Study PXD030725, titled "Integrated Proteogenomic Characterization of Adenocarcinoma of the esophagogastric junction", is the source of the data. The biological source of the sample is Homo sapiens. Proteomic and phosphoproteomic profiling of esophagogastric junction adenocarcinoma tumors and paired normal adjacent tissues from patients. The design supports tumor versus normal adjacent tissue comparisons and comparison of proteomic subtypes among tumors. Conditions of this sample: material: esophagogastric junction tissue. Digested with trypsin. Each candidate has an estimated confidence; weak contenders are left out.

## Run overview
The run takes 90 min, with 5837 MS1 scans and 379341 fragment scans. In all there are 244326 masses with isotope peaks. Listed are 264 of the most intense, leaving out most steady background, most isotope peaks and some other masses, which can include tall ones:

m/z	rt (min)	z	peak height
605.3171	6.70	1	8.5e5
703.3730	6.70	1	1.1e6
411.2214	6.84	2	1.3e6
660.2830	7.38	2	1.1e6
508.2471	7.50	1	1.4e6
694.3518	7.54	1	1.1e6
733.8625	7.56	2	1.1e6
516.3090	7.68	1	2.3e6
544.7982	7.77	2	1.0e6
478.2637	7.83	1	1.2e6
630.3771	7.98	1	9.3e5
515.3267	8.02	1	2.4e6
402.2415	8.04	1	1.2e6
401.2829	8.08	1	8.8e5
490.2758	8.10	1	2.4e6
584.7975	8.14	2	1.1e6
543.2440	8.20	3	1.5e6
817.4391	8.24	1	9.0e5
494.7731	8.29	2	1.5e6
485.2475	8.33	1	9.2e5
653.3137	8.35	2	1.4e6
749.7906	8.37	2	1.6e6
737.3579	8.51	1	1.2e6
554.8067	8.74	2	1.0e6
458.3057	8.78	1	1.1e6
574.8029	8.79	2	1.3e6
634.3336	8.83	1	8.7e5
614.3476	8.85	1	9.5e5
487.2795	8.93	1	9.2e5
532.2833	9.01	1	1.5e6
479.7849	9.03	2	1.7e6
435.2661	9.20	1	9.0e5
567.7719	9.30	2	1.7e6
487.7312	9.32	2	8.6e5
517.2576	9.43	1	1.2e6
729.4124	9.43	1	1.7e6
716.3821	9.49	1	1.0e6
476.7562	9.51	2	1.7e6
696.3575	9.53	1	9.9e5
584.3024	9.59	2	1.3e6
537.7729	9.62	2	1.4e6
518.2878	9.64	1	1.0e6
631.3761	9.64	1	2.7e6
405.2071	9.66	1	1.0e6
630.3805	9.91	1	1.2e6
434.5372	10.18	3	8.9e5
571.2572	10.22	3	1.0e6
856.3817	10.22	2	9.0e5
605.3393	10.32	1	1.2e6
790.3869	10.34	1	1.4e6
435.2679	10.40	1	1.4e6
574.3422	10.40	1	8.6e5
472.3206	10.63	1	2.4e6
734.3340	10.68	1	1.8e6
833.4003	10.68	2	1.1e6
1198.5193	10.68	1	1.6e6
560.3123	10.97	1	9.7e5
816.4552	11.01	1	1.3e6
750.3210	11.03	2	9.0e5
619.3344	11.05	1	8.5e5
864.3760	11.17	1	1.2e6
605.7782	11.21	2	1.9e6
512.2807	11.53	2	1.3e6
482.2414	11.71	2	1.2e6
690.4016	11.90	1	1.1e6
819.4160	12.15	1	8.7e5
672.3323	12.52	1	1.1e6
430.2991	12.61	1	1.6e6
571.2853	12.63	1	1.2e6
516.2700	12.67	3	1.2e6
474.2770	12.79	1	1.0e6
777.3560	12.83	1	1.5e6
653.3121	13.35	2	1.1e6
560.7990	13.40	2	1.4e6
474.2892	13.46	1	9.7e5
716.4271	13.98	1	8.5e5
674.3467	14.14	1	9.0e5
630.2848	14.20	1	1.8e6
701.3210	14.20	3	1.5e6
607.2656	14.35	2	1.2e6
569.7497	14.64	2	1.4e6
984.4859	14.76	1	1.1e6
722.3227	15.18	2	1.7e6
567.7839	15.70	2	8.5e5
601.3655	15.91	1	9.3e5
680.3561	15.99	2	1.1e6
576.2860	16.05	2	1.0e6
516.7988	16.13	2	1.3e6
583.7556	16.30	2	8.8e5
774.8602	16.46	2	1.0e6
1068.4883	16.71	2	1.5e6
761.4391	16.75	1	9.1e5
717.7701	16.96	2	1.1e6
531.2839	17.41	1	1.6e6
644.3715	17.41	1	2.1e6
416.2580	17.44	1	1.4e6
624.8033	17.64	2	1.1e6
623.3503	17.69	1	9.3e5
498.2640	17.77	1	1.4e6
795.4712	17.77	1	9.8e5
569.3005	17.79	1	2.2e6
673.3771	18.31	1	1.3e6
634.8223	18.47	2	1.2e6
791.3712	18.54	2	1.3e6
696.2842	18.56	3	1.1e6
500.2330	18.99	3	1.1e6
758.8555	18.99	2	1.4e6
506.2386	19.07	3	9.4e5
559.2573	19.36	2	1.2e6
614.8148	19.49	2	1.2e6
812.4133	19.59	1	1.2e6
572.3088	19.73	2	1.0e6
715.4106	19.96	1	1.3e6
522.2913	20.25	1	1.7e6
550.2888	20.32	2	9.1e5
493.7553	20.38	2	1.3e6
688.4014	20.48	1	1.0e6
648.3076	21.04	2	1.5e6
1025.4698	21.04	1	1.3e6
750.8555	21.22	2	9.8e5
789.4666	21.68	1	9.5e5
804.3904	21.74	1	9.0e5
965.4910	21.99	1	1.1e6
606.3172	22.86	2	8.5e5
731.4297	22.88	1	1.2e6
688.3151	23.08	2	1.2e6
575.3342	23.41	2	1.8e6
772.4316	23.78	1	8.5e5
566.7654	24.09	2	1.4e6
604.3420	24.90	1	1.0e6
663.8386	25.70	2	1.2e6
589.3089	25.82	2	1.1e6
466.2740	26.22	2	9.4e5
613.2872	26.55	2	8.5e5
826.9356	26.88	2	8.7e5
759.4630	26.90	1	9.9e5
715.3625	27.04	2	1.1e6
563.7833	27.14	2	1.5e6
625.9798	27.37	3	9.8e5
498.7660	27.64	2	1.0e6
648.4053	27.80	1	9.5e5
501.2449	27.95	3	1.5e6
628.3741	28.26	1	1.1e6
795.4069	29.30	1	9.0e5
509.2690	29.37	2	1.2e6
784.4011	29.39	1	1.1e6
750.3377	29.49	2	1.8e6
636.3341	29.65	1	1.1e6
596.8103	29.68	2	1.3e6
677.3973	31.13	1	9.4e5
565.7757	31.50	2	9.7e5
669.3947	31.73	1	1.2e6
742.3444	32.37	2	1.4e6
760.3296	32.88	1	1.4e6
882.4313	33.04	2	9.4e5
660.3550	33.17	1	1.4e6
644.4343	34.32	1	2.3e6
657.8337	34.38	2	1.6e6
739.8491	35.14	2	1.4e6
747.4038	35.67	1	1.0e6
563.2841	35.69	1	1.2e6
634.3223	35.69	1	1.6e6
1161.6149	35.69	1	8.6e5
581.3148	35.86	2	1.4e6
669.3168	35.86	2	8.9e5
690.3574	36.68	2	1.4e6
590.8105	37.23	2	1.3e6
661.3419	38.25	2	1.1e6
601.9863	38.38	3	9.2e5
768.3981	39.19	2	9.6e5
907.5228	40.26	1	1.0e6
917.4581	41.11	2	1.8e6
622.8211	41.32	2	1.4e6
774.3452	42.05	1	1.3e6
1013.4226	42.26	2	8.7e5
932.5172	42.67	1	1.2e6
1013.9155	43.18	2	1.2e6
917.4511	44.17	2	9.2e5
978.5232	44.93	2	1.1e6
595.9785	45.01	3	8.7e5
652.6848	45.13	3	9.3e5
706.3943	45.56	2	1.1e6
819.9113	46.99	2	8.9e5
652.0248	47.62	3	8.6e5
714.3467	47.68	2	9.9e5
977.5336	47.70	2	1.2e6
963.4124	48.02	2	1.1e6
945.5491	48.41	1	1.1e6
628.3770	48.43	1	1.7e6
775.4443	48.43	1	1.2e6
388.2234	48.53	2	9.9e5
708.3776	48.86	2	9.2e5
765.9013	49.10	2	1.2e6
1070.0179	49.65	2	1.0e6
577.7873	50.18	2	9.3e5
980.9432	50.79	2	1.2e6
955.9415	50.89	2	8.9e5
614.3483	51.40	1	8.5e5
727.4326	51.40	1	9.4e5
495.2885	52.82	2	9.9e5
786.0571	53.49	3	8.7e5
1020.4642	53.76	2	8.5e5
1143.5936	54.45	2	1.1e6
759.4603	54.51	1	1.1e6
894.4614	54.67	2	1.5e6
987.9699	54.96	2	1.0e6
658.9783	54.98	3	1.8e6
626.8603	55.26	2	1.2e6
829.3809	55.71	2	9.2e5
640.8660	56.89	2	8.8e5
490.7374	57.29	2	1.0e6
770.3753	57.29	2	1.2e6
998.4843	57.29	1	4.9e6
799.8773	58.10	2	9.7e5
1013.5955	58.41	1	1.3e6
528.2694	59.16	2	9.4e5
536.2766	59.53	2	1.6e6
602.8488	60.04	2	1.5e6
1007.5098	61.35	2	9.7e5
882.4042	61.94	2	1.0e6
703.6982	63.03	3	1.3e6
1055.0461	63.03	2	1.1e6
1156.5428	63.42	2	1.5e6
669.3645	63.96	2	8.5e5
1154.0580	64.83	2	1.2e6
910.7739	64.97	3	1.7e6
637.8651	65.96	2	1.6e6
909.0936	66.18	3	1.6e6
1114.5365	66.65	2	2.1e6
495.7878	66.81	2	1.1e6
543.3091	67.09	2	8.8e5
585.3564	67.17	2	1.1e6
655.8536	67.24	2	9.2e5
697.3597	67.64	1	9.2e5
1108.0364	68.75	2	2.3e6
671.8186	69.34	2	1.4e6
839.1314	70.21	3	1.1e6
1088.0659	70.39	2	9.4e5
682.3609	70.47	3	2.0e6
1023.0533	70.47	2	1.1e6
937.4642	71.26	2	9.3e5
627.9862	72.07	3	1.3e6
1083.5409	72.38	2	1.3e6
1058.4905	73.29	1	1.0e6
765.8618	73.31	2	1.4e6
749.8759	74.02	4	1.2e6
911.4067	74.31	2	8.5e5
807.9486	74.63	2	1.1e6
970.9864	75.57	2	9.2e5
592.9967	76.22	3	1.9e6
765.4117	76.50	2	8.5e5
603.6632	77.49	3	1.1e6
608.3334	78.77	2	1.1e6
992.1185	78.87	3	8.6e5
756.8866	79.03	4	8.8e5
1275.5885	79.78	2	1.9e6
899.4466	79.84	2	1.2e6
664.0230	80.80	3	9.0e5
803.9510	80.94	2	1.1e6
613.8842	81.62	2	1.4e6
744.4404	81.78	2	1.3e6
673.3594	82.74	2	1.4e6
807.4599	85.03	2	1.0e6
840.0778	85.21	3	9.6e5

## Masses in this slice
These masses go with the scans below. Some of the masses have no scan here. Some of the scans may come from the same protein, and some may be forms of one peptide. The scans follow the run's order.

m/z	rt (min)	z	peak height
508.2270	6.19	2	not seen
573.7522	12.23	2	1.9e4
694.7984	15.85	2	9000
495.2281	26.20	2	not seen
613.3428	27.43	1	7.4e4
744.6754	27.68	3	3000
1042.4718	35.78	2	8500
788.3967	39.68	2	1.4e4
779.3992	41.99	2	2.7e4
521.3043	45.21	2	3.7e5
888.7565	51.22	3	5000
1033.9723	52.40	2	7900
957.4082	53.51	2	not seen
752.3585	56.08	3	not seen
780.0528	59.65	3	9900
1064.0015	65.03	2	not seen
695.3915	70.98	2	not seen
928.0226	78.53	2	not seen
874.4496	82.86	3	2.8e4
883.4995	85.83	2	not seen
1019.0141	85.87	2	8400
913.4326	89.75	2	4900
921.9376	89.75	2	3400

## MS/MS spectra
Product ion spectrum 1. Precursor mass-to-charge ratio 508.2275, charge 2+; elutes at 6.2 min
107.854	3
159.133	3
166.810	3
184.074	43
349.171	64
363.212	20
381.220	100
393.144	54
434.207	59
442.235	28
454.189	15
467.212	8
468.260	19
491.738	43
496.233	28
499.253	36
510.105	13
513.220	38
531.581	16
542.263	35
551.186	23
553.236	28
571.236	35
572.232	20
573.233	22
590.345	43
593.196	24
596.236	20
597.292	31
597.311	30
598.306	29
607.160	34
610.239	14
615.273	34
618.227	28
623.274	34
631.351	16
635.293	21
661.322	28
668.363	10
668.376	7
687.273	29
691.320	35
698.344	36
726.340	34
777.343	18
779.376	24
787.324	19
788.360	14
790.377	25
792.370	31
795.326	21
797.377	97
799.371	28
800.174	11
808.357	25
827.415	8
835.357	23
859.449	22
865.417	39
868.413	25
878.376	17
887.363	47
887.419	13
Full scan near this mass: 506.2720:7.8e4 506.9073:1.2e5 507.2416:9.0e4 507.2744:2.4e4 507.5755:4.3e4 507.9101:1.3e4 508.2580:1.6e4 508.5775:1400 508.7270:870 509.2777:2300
ID: M[Oxidation]AAETDPHK
Posterior probability: 0.99
Protein: E3 ubiquitin-protein ligase UBR4 (UBR4, Q5T4S7)
Identified fragments:
| m/z | ion |
|---|---|
| 363.212 | y3-H2O |
| 381.220 | y3 |
| 571.236 | b6-CH4SO |
| 597.292 | y5 |
| 726.340 | y6 |
| 797.377 | y7 |
| 868.413 | y8 |

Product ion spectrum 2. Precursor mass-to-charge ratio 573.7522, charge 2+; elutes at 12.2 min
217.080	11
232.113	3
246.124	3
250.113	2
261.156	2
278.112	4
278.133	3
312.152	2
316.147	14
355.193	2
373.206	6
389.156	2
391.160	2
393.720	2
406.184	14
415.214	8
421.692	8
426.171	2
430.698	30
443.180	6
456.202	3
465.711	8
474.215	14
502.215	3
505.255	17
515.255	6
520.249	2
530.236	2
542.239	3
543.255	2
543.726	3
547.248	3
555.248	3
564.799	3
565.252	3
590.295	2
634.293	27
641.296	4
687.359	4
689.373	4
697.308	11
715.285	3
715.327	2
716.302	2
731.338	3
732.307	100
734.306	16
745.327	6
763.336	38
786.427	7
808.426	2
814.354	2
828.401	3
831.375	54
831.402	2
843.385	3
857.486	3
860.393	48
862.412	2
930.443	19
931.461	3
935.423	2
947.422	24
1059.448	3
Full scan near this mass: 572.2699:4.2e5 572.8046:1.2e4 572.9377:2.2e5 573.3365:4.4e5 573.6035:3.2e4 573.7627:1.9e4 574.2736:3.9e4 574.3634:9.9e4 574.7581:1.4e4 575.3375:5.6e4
ID: TDVVC[Carbamidomethyl]GPQDR
Posterior probability: 0.90
Protein: Tumor necrosis factor receptor superfamily member 5 (CD40, P25942)
Identified fragments:
| m/z | ion |
|---|---|
| 217.080 | b2 |
| 278.133 | y5-NH3(2+) |
| 316.147 | b3 |
| 415.214 | b4 |
| 515.255 | y4 |
| 555.248 | y5-NH3 |
| 565.252 | parent-NH3(2+) |
| 715.285 | y6-NH3 |
| 732.307 | y6 |
| 814.354 | y7-NH3 |
| 831.375 | y7 |
| 930.443 | y8 |
Probable second peptide in the scan: AESPEEVAC[Carbamidomethyl]R, 2+, precursor 574.25. Ions: y3 406.184, y4 505.255, y5 634.293, y6 763.336, y7 860.393, y8 947.422

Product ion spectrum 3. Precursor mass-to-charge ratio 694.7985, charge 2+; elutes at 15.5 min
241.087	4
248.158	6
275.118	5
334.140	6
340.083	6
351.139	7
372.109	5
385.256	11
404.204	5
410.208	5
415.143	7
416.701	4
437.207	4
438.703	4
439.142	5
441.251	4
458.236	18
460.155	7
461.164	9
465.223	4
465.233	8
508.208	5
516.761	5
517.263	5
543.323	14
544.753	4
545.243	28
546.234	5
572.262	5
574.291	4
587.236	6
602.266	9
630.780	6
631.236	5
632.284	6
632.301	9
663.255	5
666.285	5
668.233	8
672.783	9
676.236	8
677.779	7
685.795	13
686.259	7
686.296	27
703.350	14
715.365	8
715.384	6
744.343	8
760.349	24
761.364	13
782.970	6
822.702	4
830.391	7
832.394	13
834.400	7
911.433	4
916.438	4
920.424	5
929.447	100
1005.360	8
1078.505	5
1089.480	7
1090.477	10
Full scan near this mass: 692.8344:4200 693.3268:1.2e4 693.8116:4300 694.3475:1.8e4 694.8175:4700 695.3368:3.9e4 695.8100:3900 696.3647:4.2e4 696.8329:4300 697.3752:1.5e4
ID: GAGNC[Carbamidomethyl]PEC[Carbamidomethyl]GTPLR
Posterior probability: 0.99
Protein: CDK-activating kinase assembly factor MAT1 (MNAT1, P51948)
Identified fragments:
| m/z | ion |
|---|---|
| 385.256 | y3 |
| 416.701 | y7(2+) |
| 460.155 | b5 |
| 465.233 | y8(2+) |
| 543.323 | y5 |
| 545.243 | y9(2+) |
| 602.266 | y10(2+) |
| 630.780 | y11(2+) |
| 666.285 | y12(2+) |
| 668.233 | b7-H2O |
| 685.795 | parent-H2O(2+) |
| 686.259 | b7 |
| 686.296 | parent-NH3(2+) |
| 703.350 | y6 |
| 832.394 | y7 |
| 911.433 | y8-H2O |
| 929.447 | y8 |
| 1089.480 | y9 |

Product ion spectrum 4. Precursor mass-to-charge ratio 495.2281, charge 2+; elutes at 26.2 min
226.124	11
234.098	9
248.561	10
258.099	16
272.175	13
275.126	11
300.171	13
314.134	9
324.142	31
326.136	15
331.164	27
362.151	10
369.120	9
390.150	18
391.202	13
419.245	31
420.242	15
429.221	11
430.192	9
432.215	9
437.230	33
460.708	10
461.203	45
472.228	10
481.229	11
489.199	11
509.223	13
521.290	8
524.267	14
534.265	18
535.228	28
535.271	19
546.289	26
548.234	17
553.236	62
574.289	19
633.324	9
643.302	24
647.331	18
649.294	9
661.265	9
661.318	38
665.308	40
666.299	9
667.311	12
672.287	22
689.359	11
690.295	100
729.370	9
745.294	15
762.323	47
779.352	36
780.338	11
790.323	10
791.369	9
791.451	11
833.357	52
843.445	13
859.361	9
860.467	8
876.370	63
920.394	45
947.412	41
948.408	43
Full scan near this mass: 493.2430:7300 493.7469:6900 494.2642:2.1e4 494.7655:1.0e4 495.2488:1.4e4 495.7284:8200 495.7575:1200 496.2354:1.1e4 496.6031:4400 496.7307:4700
ID: none found

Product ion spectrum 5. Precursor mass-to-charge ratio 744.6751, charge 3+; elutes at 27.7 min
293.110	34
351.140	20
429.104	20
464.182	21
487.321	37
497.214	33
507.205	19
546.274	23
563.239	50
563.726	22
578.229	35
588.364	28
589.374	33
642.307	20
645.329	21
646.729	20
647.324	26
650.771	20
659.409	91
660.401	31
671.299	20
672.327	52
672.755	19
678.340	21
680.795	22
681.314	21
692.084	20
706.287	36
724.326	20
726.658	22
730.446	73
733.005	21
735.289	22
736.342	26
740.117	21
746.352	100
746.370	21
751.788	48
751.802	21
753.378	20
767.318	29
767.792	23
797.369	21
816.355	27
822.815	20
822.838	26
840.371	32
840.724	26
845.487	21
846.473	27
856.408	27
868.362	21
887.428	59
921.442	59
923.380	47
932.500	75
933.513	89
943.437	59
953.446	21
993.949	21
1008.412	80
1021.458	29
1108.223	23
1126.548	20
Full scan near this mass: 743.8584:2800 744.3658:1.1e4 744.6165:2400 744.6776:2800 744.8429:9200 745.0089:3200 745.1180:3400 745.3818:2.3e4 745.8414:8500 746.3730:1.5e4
ID: TGSTSSKEDDYESDAATIVQK
Posterior probability: 0.99
Protein: E3 ubiquitin-protein ligase UBR4 (UBR4, Q5T4S7)
Identified fragments:
| m/z | ion |
|---|---|
| 487.321 | y4 |
| 588.364 | y5 |
| 650.771 | b12(2+) |
| 659.409 | y6 |
| 730.446 | y7 |
| 751.788 | b14(2+) |
| 822.838 | b16(2+) |
| 845.487 | y8 |
| 856.408 | y15(2+) |
| 932.500 | y9 |
| 943.437 | y17(2+) |
| 993.949 | y18(2+) |
| 1008.412 | b10 |

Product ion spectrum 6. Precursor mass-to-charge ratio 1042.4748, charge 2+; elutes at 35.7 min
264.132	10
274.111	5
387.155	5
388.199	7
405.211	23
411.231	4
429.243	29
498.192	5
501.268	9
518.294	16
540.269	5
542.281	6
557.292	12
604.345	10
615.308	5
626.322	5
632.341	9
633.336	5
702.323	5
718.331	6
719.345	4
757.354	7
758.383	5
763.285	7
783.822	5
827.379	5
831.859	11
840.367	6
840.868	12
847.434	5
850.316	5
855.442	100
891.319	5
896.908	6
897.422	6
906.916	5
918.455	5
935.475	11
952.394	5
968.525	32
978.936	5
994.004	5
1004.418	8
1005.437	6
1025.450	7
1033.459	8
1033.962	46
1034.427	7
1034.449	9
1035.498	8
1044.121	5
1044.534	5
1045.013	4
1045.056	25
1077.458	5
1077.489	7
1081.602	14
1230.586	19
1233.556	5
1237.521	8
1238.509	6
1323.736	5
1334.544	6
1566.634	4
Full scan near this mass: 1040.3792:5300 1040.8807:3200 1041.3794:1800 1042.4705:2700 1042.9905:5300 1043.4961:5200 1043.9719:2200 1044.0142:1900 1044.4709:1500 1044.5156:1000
ID: QYLINSQC[Carbamidomethyl]C[Carbamidomethyl]SLC[Carbamidomethyl]QPGQK
Posterior probability: 0.90
Protein: Tumor necrosis factor receptor superfamily member 5 (CD40, P25942)
Identified fragments:
| m/z | ion |
|---|---|
| 264.132 | a2 |
| 405.211 | b3 |
| 411.231 | y4-H2O |
| 429.243 | y4 |
| 501.268 | b4-NH3 |
| 518.294 | b4 |
| 540.269 | y5-NH3 |
| 604.345 | a5 |
| 615.308 | b5-NH3 |
| 632.341 | b5 |
| 783.822 | y13(2+) |
| 831.859 | y14-NH3(2+) |
| 840.367 | y14(2+) |
| 847.434 | b7 |
| 896.908 | y15(2+) |
| 1033.459 | parent-H2O(2+) |
| 1033.962 | parent-NH3(2+) |
| 1077.489 | y9 |
| 1237.521 | y10 |
| 1566.634 | y13 |

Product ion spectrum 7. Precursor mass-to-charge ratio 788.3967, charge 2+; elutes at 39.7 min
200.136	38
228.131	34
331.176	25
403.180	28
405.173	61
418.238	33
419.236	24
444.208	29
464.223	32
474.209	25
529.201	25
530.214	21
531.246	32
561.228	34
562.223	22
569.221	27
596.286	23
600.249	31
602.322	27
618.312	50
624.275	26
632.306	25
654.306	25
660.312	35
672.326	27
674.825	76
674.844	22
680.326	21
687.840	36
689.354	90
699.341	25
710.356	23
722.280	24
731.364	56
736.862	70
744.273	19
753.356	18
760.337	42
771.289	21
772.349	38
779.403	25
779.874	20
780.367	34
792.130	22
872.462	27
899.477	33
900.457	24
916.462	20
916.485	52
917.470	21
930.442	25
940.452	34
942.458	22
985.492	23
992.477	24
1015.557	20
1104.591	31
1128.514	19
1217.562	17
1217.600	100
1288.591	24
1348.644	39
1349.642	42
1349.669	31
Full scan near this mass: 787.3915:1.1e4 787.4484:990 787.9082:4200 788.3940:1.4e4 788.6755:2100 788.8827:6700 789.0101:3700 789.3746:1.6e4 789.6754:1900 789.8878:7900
ID: NIMDSVNLAAEDKR
Posterior probability: 0.99
Protein: Mitofusin-1 (MFN1, Q8IWA4)
Identified fragments:
| m/z | ion |
|---|---|
| 200.136 | a2 |
| 228.131 | b2 |
| 331.176 | a3 |
| 418.238 | y3 |
| 444.208 | internal AEDK |
| 474.209 | b4 |
| 561.228 | b5 |
| 618.312 | y5 |
| 632.306 | a6 |
| 660.312 | b6 |
| 672.326 | y6-NH3 |
| 674.825 | y12(2+) |
| 689.354 | y6 |
| 731.364 | y13(2+) |
| 779.874 | parent-NH3(2+) |
| 916.485 | y8 |
| 940.452 | b9-H2O |
| 1015.557 | y9 |
| 1217.600 | y11 |
| 1348.644 | y12 |
| 1349.642 | y12 13C |

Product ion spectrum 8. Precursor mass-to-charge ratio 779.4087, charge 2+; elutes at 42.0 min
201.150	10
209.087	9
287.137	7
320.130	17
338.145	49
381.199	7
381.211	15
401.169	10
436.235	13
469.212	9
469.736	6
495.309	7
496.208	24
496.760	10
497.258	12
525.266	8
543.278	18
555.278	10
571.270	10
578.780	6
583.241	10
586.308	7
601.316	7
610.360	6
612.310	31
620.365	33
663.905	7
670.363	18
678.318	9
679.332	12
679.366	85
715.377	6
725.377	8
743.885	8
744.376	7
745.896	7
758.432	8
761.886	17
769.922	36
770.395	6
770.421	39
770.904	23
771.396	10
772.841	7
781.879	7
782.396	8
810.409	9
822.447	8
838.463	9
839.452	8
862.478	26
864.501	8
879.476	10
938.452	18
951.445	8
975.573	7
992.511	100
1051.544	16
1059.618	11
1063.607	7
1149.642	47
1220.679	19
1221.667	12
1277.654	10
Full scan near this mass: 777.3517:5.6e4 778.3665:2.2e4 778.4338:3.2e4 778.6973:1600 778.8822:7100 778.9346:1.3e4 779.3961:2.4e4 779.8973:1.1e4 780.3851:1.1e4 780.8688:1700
ID: AEHASSLLELASTTK
Posterior probability: 0.99
Protein: E3 ubiquitin-protein ligase UBR4 (UBR4, Q5T4S7)
Identified fragments:
| m/z | ion |
|---|---|
| 320.130 | b3-H2O |
| 338.145 | b3 |
| 436.235 | y4 |
| 469.736 | b9(2+) |
| 496.208 | b5 |
| 583.241 | b6 |
| 620.365 | y6 |
| 670.363 | y13-H2O(2+) |
| 678.318 | b7-H2O |
| 679.366 | y13(2+) |
| 743.885 | y14(2+) |
| 770.395 | parent-H2O(2+) |
| 770.904 | parent-NH3(2+) |
| 862.478 | y8 |
| 938.452 | b9 |
| 975.573 | y9 |
| 1051.544 | b10 |
| 1149.642 | y11 |
| 1220.679 | y12 |

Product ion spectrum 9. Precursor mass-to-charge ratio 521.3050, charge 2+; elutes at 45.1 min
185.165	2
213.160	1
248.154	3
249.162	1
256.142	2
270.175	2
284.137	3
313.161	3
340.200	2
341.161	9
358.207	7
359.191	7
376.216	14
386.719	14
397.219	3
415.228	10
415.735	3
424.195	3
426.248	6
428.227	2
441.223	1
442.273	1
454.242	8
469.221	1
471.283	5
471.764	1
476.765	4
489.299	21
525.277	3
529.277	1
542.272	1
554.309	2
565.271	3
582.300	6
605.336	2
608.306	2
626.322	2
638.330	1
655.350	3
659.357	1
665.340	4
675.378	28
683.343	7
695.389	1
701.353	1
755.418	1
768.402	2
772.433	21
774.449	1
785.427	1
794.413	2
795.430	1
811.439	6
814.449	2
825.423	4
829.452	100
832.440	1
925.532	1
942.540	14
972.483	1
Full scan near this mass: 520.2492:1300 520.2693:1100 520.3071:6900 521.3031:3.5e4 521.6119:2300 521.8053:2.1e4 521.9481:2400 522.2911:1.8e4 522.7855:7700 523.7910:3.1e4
ID: unassigned

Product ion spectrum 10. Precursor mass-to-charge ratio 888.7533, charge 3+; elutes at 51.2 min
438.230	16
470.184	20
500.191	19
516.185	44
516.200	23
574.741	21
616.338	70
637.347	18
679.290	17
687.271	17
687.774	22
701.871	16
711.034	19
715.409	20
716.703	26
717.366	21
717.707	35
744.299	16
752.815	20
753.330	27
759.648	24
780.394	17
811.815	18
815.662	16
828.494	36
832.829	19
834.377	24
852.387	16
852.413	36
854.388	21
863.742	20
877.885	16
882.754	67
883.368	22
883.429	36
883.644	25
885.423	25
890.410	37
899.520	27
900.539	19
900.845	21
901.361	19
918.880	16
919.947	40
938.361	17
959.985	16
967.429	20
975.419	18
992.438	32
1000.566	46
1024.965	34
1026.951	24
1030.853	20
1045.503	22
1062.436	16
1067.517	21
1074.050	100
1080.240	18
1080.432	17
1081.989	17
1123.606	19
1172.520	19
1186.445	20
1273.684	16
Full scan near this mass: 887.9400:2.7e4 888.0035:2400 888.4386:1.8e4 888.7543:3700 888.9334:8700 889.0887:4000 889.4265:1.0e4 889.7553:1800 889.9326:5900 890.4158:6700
ID: EKDGETSGSQEDQLC[Carbamidomethyl]TALVNQLNK
Posterior probability: 0.90
Protein: E3 ubiquitin-protein ligase UBR4 (UBR4, Q5T4S7)
Identified fragments:
| m/z | ion |
|---|---|
| 574.741 | b11(2+) |
| 616.338 | y5 |
| 637.347 | y11(2+) |
| 687.271 | b13-H2O(2+) |
| 687.774 | b13-NH3(2+) |
| 715.409 | y6 |
| 744.299 | b14-NH3(2+) |
| 752.815 | b14(2+) |
| 828.494 | y7 |
| 832.829 | b15(2+) |
| 882.754 | parent-H2O(3+) |
| 883.368 | b16(2+) |
| 899.520 | y8 |
| 918.880 | b17(2+) |
| 975.419 | b18(2+) |
| 1000.566 | y9 |
| 1024.965 | b19(2+) |
| 1081.989 | b20(2+) |
| 1273.684 | y11 |

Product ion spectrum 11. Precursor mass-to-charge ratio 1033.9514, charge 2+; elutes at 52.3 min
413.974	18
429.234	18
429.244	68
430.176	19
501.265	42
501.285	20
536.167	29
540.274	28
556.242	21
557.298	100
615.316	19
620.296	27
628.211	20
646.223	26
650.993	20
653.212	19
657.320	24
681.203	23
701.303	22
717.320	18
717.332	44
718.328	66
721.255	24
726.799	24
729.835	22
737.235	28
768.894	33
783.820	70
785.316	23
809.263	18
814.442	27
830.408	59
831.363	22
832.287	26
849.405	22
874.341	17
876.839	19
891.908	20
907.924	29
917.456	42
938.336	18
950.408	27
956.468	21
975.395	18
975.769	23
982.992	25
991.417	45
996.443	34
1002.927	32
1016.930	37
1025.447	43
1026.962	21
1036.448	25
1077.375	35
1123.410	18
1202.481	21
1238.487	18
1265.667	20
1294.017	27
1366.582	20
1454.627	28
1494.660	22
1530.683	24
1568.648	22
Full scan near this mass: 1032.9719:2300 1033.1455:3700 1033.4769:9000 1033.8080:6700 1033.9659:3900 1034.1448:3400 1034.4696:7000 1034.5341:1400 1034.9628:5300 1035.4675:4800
ID: [Gln->pyro-Glu]-QYLINSQC[Carbamidomethyl]C[Carbamidomethyl]SLC[Carbamidomethyl]QPGQK
Posterior probability: 0.90
Protein: Tumor necrosis factor receptor superfamily member 5 (CD40, P25942)
Identified fragments:
| m/z | ion |
|---|---|
| 429.244 | y4 |
| 501.265 | b4 |
| 540.274 | y5-NH3 |
| 557.298 | y5 |
| 615.316 | b5 |
| 717.332 | y6 |
| 726.799 | y12(2+) |
| 783.820 | y13(2+) |
| 830.408 | b7 |
| 831.363 | y14-H2O(2+) |
| 917.456 | y8 |
| 1025.447 | parent-NH3(2+) |

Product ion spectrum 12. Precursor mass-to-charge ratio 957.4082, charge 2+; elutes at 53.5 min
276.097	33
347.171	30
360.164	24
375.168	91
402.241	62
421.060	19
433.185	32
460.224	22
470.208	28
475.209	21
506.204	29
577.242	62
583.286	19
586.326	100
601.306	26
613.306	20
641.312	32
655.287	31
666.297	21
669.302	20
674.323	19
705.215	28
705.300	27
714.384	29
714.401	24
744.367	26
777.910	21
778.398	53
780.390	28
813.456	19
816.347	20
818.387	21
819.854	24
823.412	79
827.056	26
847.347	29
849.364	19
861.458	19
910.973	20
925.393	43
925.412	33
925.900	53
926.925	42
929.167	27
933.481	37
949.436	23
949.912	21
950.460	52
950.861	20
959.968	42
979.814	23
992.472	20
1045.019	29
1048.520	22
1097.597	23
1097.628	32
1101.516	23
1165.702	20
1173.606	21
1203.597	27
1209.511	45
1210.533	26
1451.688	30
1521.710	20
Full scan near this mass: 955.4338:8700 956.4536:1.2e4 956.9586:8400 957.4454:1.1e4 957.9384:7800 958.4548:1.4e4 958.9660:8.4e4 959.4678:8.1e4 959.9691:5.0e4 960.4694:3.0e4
ID: M[Oxidation]AGVMAQC[Carbamidomethyl]GGLEC[Carbamidomethyl]MLNR
Posterior probability: 0.85
Protein: E3 ubiquitin-protein ligase UBR4 (UBR4, Q5T4S7)
Identified fragments:
| m/z | ion |
|---|---|
| 276.097 | b3 |
| 347.171 | a4 |
| 375.168 | b4 |
| 402.241 | y3 |
| 506.204 | b5 |
| 577.242 | b6 |
| 669.302 | y11(2+) |
| 705.300 | b7 |
| 819.854 | y14(2+) |
| 992.472 | y8 |
| 1209.511 | y10 |

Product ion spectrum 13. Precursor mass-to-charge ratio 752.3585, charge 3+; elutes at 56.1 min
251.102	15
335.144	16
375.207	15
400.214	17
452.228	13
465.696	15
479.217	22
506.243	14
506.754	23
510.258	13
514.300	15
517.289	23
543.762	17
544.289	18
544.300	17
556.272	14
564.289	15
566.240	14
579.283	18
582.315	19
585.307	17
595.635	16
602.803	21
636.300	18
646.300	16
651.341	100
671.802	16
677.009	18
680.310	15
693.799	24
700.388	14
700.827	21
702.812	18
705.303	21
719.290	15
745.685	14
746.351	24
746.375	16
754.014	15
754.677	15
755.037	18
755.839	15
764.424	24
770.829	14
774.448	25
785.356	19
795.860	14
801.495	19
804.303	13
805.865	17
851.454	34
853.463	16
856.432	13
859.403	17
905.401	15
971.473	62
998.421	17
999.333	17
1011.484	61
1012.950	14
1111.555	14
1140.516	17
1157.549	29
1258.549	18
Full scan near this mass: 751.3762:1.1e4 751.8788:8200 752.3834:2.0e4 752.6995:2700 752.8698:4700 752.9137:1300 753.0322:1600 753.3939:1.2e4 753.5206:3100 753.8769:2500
ID: KVPTSNTEGGWSC[Carbamidomethyl]SLAEYIR
Posterior probability: 0.90
Protein: E3 ubiquitin-protein ligase UBR4 (UBR4, Q5T4S7)
Identified fragments:
| m/z | ion |
|---|---|
| 506.243 | y8(2+) |
| 579.283 | b11(2+) |
| 651.341 | y5 |
| 693.799 | b13-H2O(2+) |
| 702.812 | b13(2+) |
| 746.351 | parent-H2O(3+) |
| 764.424 | y6 |
| 805.865 | y14-H2O(2+) |
| 851.454 | y7 |
| 971.473 | b10 |
| 1011.484 | y8 |
| 1140.516 | b11-NH3 |
| 1157.549 | b11 |

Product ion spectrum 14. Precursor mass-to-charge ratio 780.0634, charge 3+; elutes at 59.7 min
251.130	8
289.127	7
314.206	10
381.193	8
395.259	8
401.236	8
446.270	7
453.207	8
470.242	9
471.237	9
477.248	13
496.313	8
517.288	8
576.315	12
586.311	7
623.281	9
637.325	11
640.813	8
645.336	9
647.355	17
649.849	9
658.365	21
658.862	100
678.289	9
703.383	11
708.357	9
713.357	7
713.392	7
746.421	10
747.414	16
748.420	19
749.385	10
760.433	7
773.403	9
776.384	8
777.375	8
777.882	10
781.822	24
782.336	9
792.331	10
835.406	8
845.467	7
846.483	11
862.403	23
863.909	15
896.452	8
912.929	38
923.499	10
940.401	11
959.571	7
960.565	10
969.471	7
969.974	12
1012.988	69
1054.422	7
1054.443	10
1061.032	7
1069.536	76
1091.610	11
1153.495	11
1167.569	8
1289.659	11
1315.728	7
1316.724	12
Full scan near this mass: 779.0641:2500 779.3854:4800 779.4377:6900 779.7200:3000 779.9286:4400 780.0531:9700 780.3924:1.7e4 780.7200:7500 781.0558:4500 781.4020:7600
ID: TVLSLTGNPC[Carbamidomethyl]KEDYLAVC[Carbamidomethyl]GLK
Posterior probability: 0.99
Protein: E3 ubiquitin-protein ligase UBR4 (UBR4, Q5T4S7)
Identified fragments:
| m/z | ion |
|---|---|
| 314.206 | b3 |
| 401.236 | b4 |
| 477.248 | y4 |
| 496.313 | b5-H2O |
| 576.315 | y5 |
| 586.311 | b11(2+) |
| 647.355 | y6 |
| 708.357 | b13(2+) |
| 713.357 | y19(3+) |
| 760.433 | y7 |
| 862.403 | y15(2+) |
| 912.929 | y16(2+) |
| 923.499 | y8 |
| 969.471 | y17(2+) |
| 969.974 | y17(2+) 13C |
| 1012.988 | y18(2+) |
| 1061.032 | y19-NH3(2+) |
| 1069.536 | y19(2+) |
| 1167.569 | y10 |

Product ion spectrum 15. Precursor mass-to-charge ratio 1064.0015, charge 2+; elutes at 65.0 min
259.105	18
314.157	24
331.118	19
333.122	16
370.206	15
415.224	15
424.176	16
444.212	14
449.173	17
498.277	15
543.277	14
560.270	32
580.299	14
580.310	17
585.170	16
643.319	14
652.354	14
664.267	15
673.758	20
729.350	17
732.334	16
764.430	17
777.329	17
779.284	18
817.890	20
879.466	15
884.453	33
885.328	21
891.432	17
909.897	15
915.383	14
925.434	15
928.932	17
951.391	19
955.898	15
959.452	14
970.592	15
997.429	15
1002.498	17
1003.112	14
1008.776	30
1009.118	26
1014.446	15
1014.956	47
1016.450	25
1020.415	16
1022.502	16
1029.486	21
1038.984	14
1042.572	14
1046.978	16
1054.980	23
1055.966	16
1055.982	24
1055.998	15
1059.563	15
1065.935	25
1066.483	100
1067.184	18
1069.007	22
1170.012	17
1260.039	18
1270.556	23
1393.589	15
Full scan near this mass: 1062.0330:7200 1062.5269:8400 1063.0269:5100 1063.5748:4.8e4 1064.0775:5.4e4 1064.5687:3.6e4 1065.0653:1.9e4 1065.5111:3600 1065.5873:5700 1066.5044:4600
ID: VPTSNTEGGWSC[Carbamidomethyl]SLAEYIR
Posterior probability: 0.60
Protein: E3 ubiquitin-protein ligase UBR4 (UBR4, Q5T4S7), if the peptide is right
Identified fragments:
| m/z | ion |
|---|---|
| 580.310 | y4 |
| 729.350 | b7 |
| 764.430 | y6 |
| 1014.446 | y18(2+) |
| 1054.980 | parent-H2O(2+) |

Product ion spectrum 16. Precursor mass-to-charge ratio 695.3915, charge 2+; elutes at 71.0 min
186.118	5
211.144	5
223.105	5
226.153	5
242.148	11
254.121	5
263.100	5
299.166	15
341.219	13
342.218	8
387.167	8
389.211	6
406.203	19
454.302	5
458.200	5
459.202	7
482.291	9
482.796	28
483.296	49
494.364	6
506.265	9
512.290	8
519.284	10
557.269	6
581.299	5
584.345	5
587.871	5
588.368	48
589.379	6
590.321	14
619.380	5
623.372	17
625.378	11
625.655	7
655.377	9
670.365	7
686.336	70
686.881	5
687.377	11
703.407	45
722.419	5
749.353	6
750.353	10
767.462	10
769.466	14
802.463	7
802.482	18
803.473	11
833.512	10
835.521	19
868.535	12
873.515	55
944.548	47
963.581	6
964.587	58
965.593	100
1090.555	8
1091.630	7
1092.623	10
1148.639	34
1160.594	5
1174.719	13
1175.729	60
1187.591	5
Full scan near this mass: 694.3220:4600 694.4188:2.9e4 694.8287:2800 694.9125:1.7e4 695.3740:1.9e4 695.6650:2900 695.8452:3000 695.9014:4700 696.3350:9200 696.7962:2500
ID: LQGFAAVLAIGSSR
Posterior probability: 0.99
Protein: E3 ubiquitin-protein ligase UBR4 (UBR4, Q5T4S7)
Identified fragments:
| m/z | ion |
|---|---|
| 242.148 | b2 |
| 299.166 | b3 |
| 406.203 | y4 |
| 519.284 | y5 |
| 590.321 | y6 |
| 670.365 | b7-NH3 |
| 686.881 | parent-NH3(2+) |
| 687.377 | b7 |
| 703.407 | y7 |
| 802.482 | y8 |
| 873.515 | y9 |
| 944.548 | y10 |
| 1091.630 | y11 |
| 1148.639 | y12 |
Probable second peptide in the scan: NVPLPVIAELPPK, 2+, precursor 693.92. Ions: y3 341.219, y4 454.302, y7 767.462, y9 963.581

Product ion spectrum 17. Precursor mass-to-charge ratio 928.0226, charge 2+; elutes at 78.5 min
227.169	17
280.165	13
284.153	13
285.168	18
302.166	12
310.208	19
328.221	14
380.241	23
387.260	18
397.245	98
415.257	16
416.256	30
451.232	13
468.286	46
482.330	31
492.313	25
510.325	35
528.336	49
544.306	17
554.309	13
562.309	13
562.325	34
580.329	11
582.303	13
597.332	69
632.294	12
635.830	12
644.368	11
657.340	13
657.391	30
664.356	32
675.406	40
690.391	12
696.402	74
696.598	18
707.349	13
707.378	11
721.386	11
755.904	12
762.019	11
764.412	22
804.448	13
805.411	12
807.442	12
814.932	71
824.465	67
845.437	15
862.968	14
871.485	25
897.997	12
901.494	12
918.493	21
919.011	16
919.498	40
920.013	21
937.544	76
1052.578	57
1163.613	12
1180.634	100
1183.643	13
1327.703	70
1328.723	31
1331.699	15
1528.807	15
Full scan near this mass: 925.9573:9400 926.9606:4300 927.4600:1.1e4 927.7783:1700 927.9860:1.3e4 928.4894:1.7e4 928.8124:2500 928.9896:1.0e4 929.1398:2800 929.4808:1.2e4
ID: LLTSLFQDLQVEALHK
Posterior probability: 0.99
Protein: E3 ubiquitin-protein ligase UBR4 (UBR4, Q5T4S7)
Identified fragments:
| m/z | ion |
|---|---|
| 310.208 | b3-H2O |
| 328.221 | b3 |
| 387.260 | a4 |
| 397.245 | b4-H2O |
| 415.257 | b4 |
| 451.232 | internal EALH |
| 468.286 | y4 |
| 510.325 | b5-H2O |
| 528.336 | b5 |
| 582.303 | y10-NH3(2+) |
| 597.332 | y5 |
| 657.391 | b6-H2O |
| 664.356 | y11(2+) |
| 675.406 | b6 |
| 696.402 | y6 |
| 755.904 | y13-NH3(2+) |
| 764.412 | y13(2+) |
| 807.442 | y7-NH3 |
| 814.932 | y14(2+) |
| 824.465 | y7 |
| 862.968 | y15-NH3(2+) |
| 871.485 | y15(2+) |
| 918.493 | b8 |
| 919.011 | parent-H2O(2+) |
| 919.498 | parent-NH3(2+) |
| 937.544 | y8 |
| 1052.578 | y9 |
| 1163.613 | y10-NH3 |
| 1180.634 | y10 |
| 1327.703 | y11 |

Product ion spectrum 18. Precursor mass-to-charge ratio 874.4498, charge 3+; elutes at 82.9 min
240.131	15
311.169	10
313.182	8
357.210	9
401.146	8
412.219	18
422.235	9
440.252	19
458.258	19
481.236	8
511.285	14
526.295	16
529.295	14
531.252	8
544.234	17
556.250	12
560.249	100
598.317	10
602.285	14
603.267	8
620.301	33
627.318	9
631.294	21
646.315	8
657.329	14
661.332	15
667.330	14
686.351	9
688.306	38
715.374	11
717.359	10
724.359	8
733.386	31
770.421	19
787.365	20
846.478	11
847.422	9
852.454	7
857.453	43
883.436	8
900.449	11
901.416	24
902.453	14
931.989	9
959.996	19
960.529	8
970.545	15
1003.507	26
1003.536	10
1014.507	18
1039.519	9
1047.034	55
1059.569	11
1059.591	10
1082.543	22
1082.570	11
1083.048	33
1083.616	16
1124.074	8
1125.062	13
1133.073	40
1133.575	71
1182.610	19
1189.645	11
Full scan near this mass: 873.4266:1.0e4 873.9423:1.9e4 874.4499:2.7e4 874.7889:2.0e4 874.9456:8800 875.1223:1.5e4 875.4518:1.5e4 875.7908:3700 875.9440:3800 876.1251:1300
ID: ASVVTASSGSALQYDTLISLMEHLK
Posterior probability: 0.99
Protein: E3 ubiquitin-protein ligase UBR4 (UBR4, Q5T4S7)
Identified fragments:
| m/z | ion |
|---|---|
| 240.131 | b3-H2O |
| 357.210 | b4 |
| 440.252 | b5-H2O |
| 458.258 | b5 |
| 511.285 | b6-H2O |
| 526.295 | y4 |
| 529.295 | b6 |
| 598.317 | b7-H2O |
| 657.329 | y5 |
| 770.421 | y6 |
| 847.422 | b10 |
| 852.454 | y14(2+) |
| 857.453 | y7 |
| 900.449 | b11-H2O |
| 959.996 | y17(2+) |
| 970.545 | y8 |
| 1003.507 | y18(2+) |
| 1047.034 | y19(2+) |
| 1082.543 | y20(2+) |
| 1083.048 | y20(2+) 13C |
| 1083.616 | y9 |
| 1124.074 | y21-H2O(2+) |
| 1133.073 | y21(2+) |
| 1133.575 | y21(2+) 13C |
| 1182.610 | y22(2+) |

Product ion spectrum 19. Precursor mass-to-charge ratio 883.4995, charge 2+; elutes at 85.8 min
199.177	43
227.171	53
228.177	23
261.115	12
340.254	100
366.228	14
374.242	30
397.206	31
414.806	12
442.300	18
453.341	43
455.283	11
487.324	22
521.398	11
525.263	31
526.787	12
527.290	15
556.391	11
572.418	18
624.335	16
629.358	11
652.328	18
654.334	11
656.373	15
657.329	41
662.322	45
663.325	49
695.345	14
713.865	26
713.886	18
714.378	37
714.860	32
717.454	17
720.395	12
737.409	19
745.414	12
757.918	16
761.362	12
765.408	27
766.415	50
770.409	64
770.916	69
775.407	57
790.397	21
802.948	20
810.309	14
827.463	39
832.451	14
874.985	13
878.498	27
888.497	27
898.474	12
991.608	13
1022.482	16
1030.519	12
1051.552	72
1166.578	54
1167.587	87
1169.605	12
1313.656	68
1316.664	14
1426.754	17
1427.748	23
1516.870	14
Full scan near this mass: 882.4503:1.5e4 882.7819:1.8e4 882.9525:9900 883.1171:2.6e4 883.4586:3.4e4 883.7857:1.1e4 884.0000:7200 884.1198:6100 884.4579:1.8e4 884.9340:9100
ID: LLLIFDYLLHQYSK
Posterior probability: 0.99
Protein: E3 ubiquitin-protein ligase UBR4 (UBR4, Q5T4S7)
Identified fragments:
| m/z | ion |
|---|---|
| 199.177 | a2 |
| 227.171 | b2 |
| 340.254 | b3 |
| 374.242 | internal LIF |
| 397.206 | y3 |
| 453.341 | b4 |
| 487.324 | internal LLIF |
| 525.263 | y4 |
| 657.329 | y10(2+) |
| 662.322 | y5 |
| 713.865 | y11(2+) |
| 757.918 | b12-H2O(2+) |
| 770.409 | y12(2+) |
| 770.916 | y12(2+) 13C |
| 775.407 | y6 |
| 874.985 | parent-NH3(2+) |
| 878.498 | b7 |
| 888.497 | y7 |
| 1051.552 | y8 |
| 1166.578 | y9 |
| 1313.656 | y10 |

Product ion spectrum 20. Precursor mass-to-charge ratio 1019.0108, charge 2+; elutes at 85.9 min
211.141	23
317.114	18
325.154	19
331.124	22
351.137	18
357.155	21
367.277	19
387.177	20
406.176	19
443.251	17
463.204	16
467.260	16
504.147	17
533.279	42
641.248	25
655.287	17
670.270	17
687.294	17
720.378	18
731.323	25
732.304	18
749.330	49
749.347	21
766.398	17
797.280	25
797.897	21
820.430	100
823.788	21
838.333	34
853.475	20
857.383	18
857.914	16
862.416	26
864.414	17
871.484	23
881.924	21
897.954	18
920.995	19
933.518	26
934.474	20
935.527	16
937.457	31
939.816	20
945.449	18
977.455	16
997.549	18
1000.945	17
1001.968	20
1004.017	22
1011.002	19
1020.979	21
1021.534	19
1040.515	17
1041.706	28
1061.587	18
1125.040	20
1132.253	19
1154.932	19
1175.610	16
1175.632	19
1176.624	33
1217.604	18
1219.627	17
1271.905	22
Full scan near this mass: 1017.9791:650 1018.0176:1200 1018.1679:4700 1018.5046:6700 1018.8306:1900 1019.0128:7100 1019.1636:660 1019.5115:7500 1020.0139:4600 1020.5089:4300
ID: EVQMNFLNQLTSVFNPR
Posterior probability: 0.90
Protein: E3 ubiquitin-protein ligase UBR4 (UBR4, Q5T4S7)
Identified fragments:
| m/z | ion |
|---|---|
| 467.260 | y8(2+) |
| 533.279 | y4 |
| 731.323 | b6-H2O |
| 732.304 | b6-NH3 |
| 749.330 | b6 |
| 766.398 | y13-H2O(2+) |
| 820.430 | y7 |
| 862.416 | b7 |
| 933.518 | y8 |
| 1061.587 | y9 |
| 1175.610 | y10 |
| 1217.604 | b10 |

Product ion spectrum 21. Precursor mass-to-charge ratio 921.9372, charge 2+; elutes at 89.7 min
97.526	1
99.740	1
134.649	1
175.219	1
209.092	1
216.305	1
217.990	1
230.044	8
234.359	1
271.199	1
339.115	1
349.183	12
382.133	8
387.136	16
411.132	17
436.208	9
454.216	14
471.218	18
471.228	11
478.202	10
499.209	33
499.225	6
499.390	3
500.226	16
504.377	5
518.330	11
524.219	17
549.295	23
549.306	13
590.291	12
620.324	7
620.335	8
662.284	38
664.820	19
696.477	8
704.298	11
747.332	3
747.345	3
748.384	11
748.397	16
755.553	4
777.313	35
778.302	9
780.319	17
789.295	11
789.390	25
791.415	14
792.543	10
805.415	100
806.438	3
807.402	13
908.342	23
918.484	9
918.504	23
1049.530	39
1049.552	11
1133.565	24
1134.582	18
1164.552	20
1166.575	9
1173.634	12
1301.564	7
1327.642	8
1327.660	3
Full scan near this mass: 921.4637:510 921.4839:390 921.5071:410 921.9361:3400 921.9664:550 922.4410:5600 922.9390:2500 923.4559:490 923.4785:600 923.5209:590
ID: C[Carbamidomethyl]LEIYDMIGQAISSSR
Posterior probability: 0.99
Protein: E3 ubiquitin-protein ligase UBR4 (UBR4, Q5T4S7)
Identified fragments:
| m/z | ion |
|---|---|
| 349.183 | y3 |
| 436.208 | y4 |
| 549.295 | y5 |
| 620.335 | y6 |
| 748.397 | y7 |
| 805.415 | y8 |
| 918.504 | y9 |
| 1049.530 | y10 |
| 1164.552 | y11 |
| 1327.642 | y12 |

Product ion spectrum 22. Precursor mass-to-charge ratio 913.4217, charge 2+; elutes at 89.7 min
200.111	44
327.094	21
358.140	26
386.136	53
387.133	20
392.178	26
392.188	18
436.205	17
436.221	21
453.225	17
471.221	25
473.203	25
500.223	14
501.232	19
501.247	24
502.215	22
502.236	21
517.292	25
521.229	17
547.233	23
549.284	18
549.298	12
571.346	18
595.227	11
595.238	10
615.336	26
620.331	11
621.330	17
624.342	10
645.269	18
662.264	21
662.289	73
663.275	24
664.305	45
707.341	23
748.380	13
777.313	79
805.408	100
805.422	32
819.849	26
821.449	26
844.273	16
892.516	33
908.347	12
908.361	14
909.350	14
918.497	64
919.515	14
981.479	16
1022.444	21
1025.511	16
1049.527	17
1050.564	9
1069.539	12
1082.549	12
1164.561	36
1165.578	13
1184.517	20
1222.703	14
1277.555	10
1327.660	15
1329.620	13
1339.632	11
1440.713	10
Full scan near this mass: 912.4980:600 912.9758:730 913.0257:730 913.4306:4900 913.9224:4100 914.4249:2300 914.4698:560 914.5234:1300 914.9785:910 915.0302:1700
Relative to scan 21, the neutral mass is about 17.03 Da lighter. The peaks in common include scan 21's y5, y6, y7, y8, y9, y10 and y11.
ID: C[Pyro-carbamidomethyl]LEIYDMIGQAISSSR
Posterior probability: 0.70
Protein: E3 ubiquitin-protein ligase UBR4 (UBR4, Q5T4S7), if the peptide is right
Identified fragments:
| m/z | ion |
|---|---|
| 358.140 | a3 |
| 386.136 | b3 |
| 392.178 | internal IYD |
| 436.221 | y4 |
| 549.298 | y5 |
| 620.331 | y6 |
| 662.289 | b5 |
| 748.380 | y7 |
| 777.313 | b6 |
| 805.422 | y8 |
| 908.347 | b7 |
| 918.497 | y9 |
| 1049.527 | y10 |
| 1164.561 | y11 |
| 1277.555 | b11 |
| 1440.713 | y13 |

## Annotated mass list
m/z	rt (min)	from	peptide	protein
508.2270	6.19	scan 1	M[Oxidation]AAETDPHK	UBR4
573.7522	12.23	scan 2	TDVVC[Carbamidomethyl]GPQDR	CD40
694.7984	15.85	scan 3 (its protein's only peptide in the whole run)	GAGNC[Carbamidomethyl]PEC[Carbamidomethyl]GTPLR	MNAT1 (rests on one peptide)
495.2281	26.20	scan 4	unlabelled	-
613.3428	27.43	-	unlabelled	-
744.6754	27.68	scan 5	TGSTSSKEDDYESDAATIVQK	UBR4
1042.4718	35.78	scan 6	QYLINSQC[Carbamidomethyl]C[Carbamidomethyl]SLC[Carbamidomethyl]QPGQK	CD40
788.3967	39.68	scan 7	NIMDSVNLAAEDKR	MFN1
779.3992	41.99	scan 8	AEHASSLLELASTTK	UBR4
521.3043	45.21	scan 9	unlabelled	-
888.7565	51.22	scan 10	EKDGETSGSQEDQLC[Carbamidomethyl]TALVNQLNK	UBR4
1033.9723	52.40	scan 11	[Gln->pyro-Glu]-QYLINSQC[Carbamidomethyl]C[Carbamidomethyl]SLC[Carbamidomethyl]QPGQK	CD40
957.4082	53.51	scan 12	M[Oxidation]AGVMAQC[Carbamidomethyl]GGLEC[Carbamidomethyl]MLNR	UBR4
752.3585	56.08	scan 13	KVPTSNTEGGWSC[Carbamidomethyl]SLAEYIR	UBR4
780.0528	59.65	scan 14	TVLSLTGNPC[Carbamidomethyl]KEDYLAVC[Carbamidomethyl]GLK	UBR4
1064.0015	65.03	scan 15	VPTSNTEGGWSC[Carbamidomethyl]SLAEYIR (uncertain)	UBR4, if the peptide is right
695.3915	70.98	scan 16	LQGFAAVLAIGSSR	UBR4
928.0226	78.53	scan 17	LLTSLFQDLQVEALHK	UBR4
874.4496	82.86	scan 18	ASVVTASSGSALQYDTLISLMEHLK	UBR4
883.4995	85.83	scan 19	LLLIFDYLLHQYSK	UBR4
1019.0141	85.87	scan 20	EVQMNFLNQLTSVFNPR	UBR4
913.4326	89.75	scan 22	C[Pyro-carbamidomethyl]LEIYDMIGQAISSSR (uncertain)	UBR4, if the peptide is right
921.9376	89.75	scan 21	C[Carbamidomethyl]LEIYDMIGQAISSSR	UBR4

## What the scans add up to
- Scans 1, 5, 8, 10, 12, 13, 14, 16, 17, 18, 19, 20 and 21: 13 peptides of E3 ubiquitin-protein ligase UBR4 (UBR4, Q5T4S7). These scans cover residues 188-204, 360-396, 483-498, 858-871, 1065-1079, 1142-1150, 1195-1208, 1953-1973, 3253-3277, 3378-3401, 4475-4491 and 5109-5128 of its 5183 residues. Scans 15 and 22 may belong here too.
- Scans 2, 6 and 11: 2 peptides of Tumor necrosis factor receptor superfamily member 5 (CD40, P25942). These scans cover residues 30-46 and 182-191 of its 277 residues.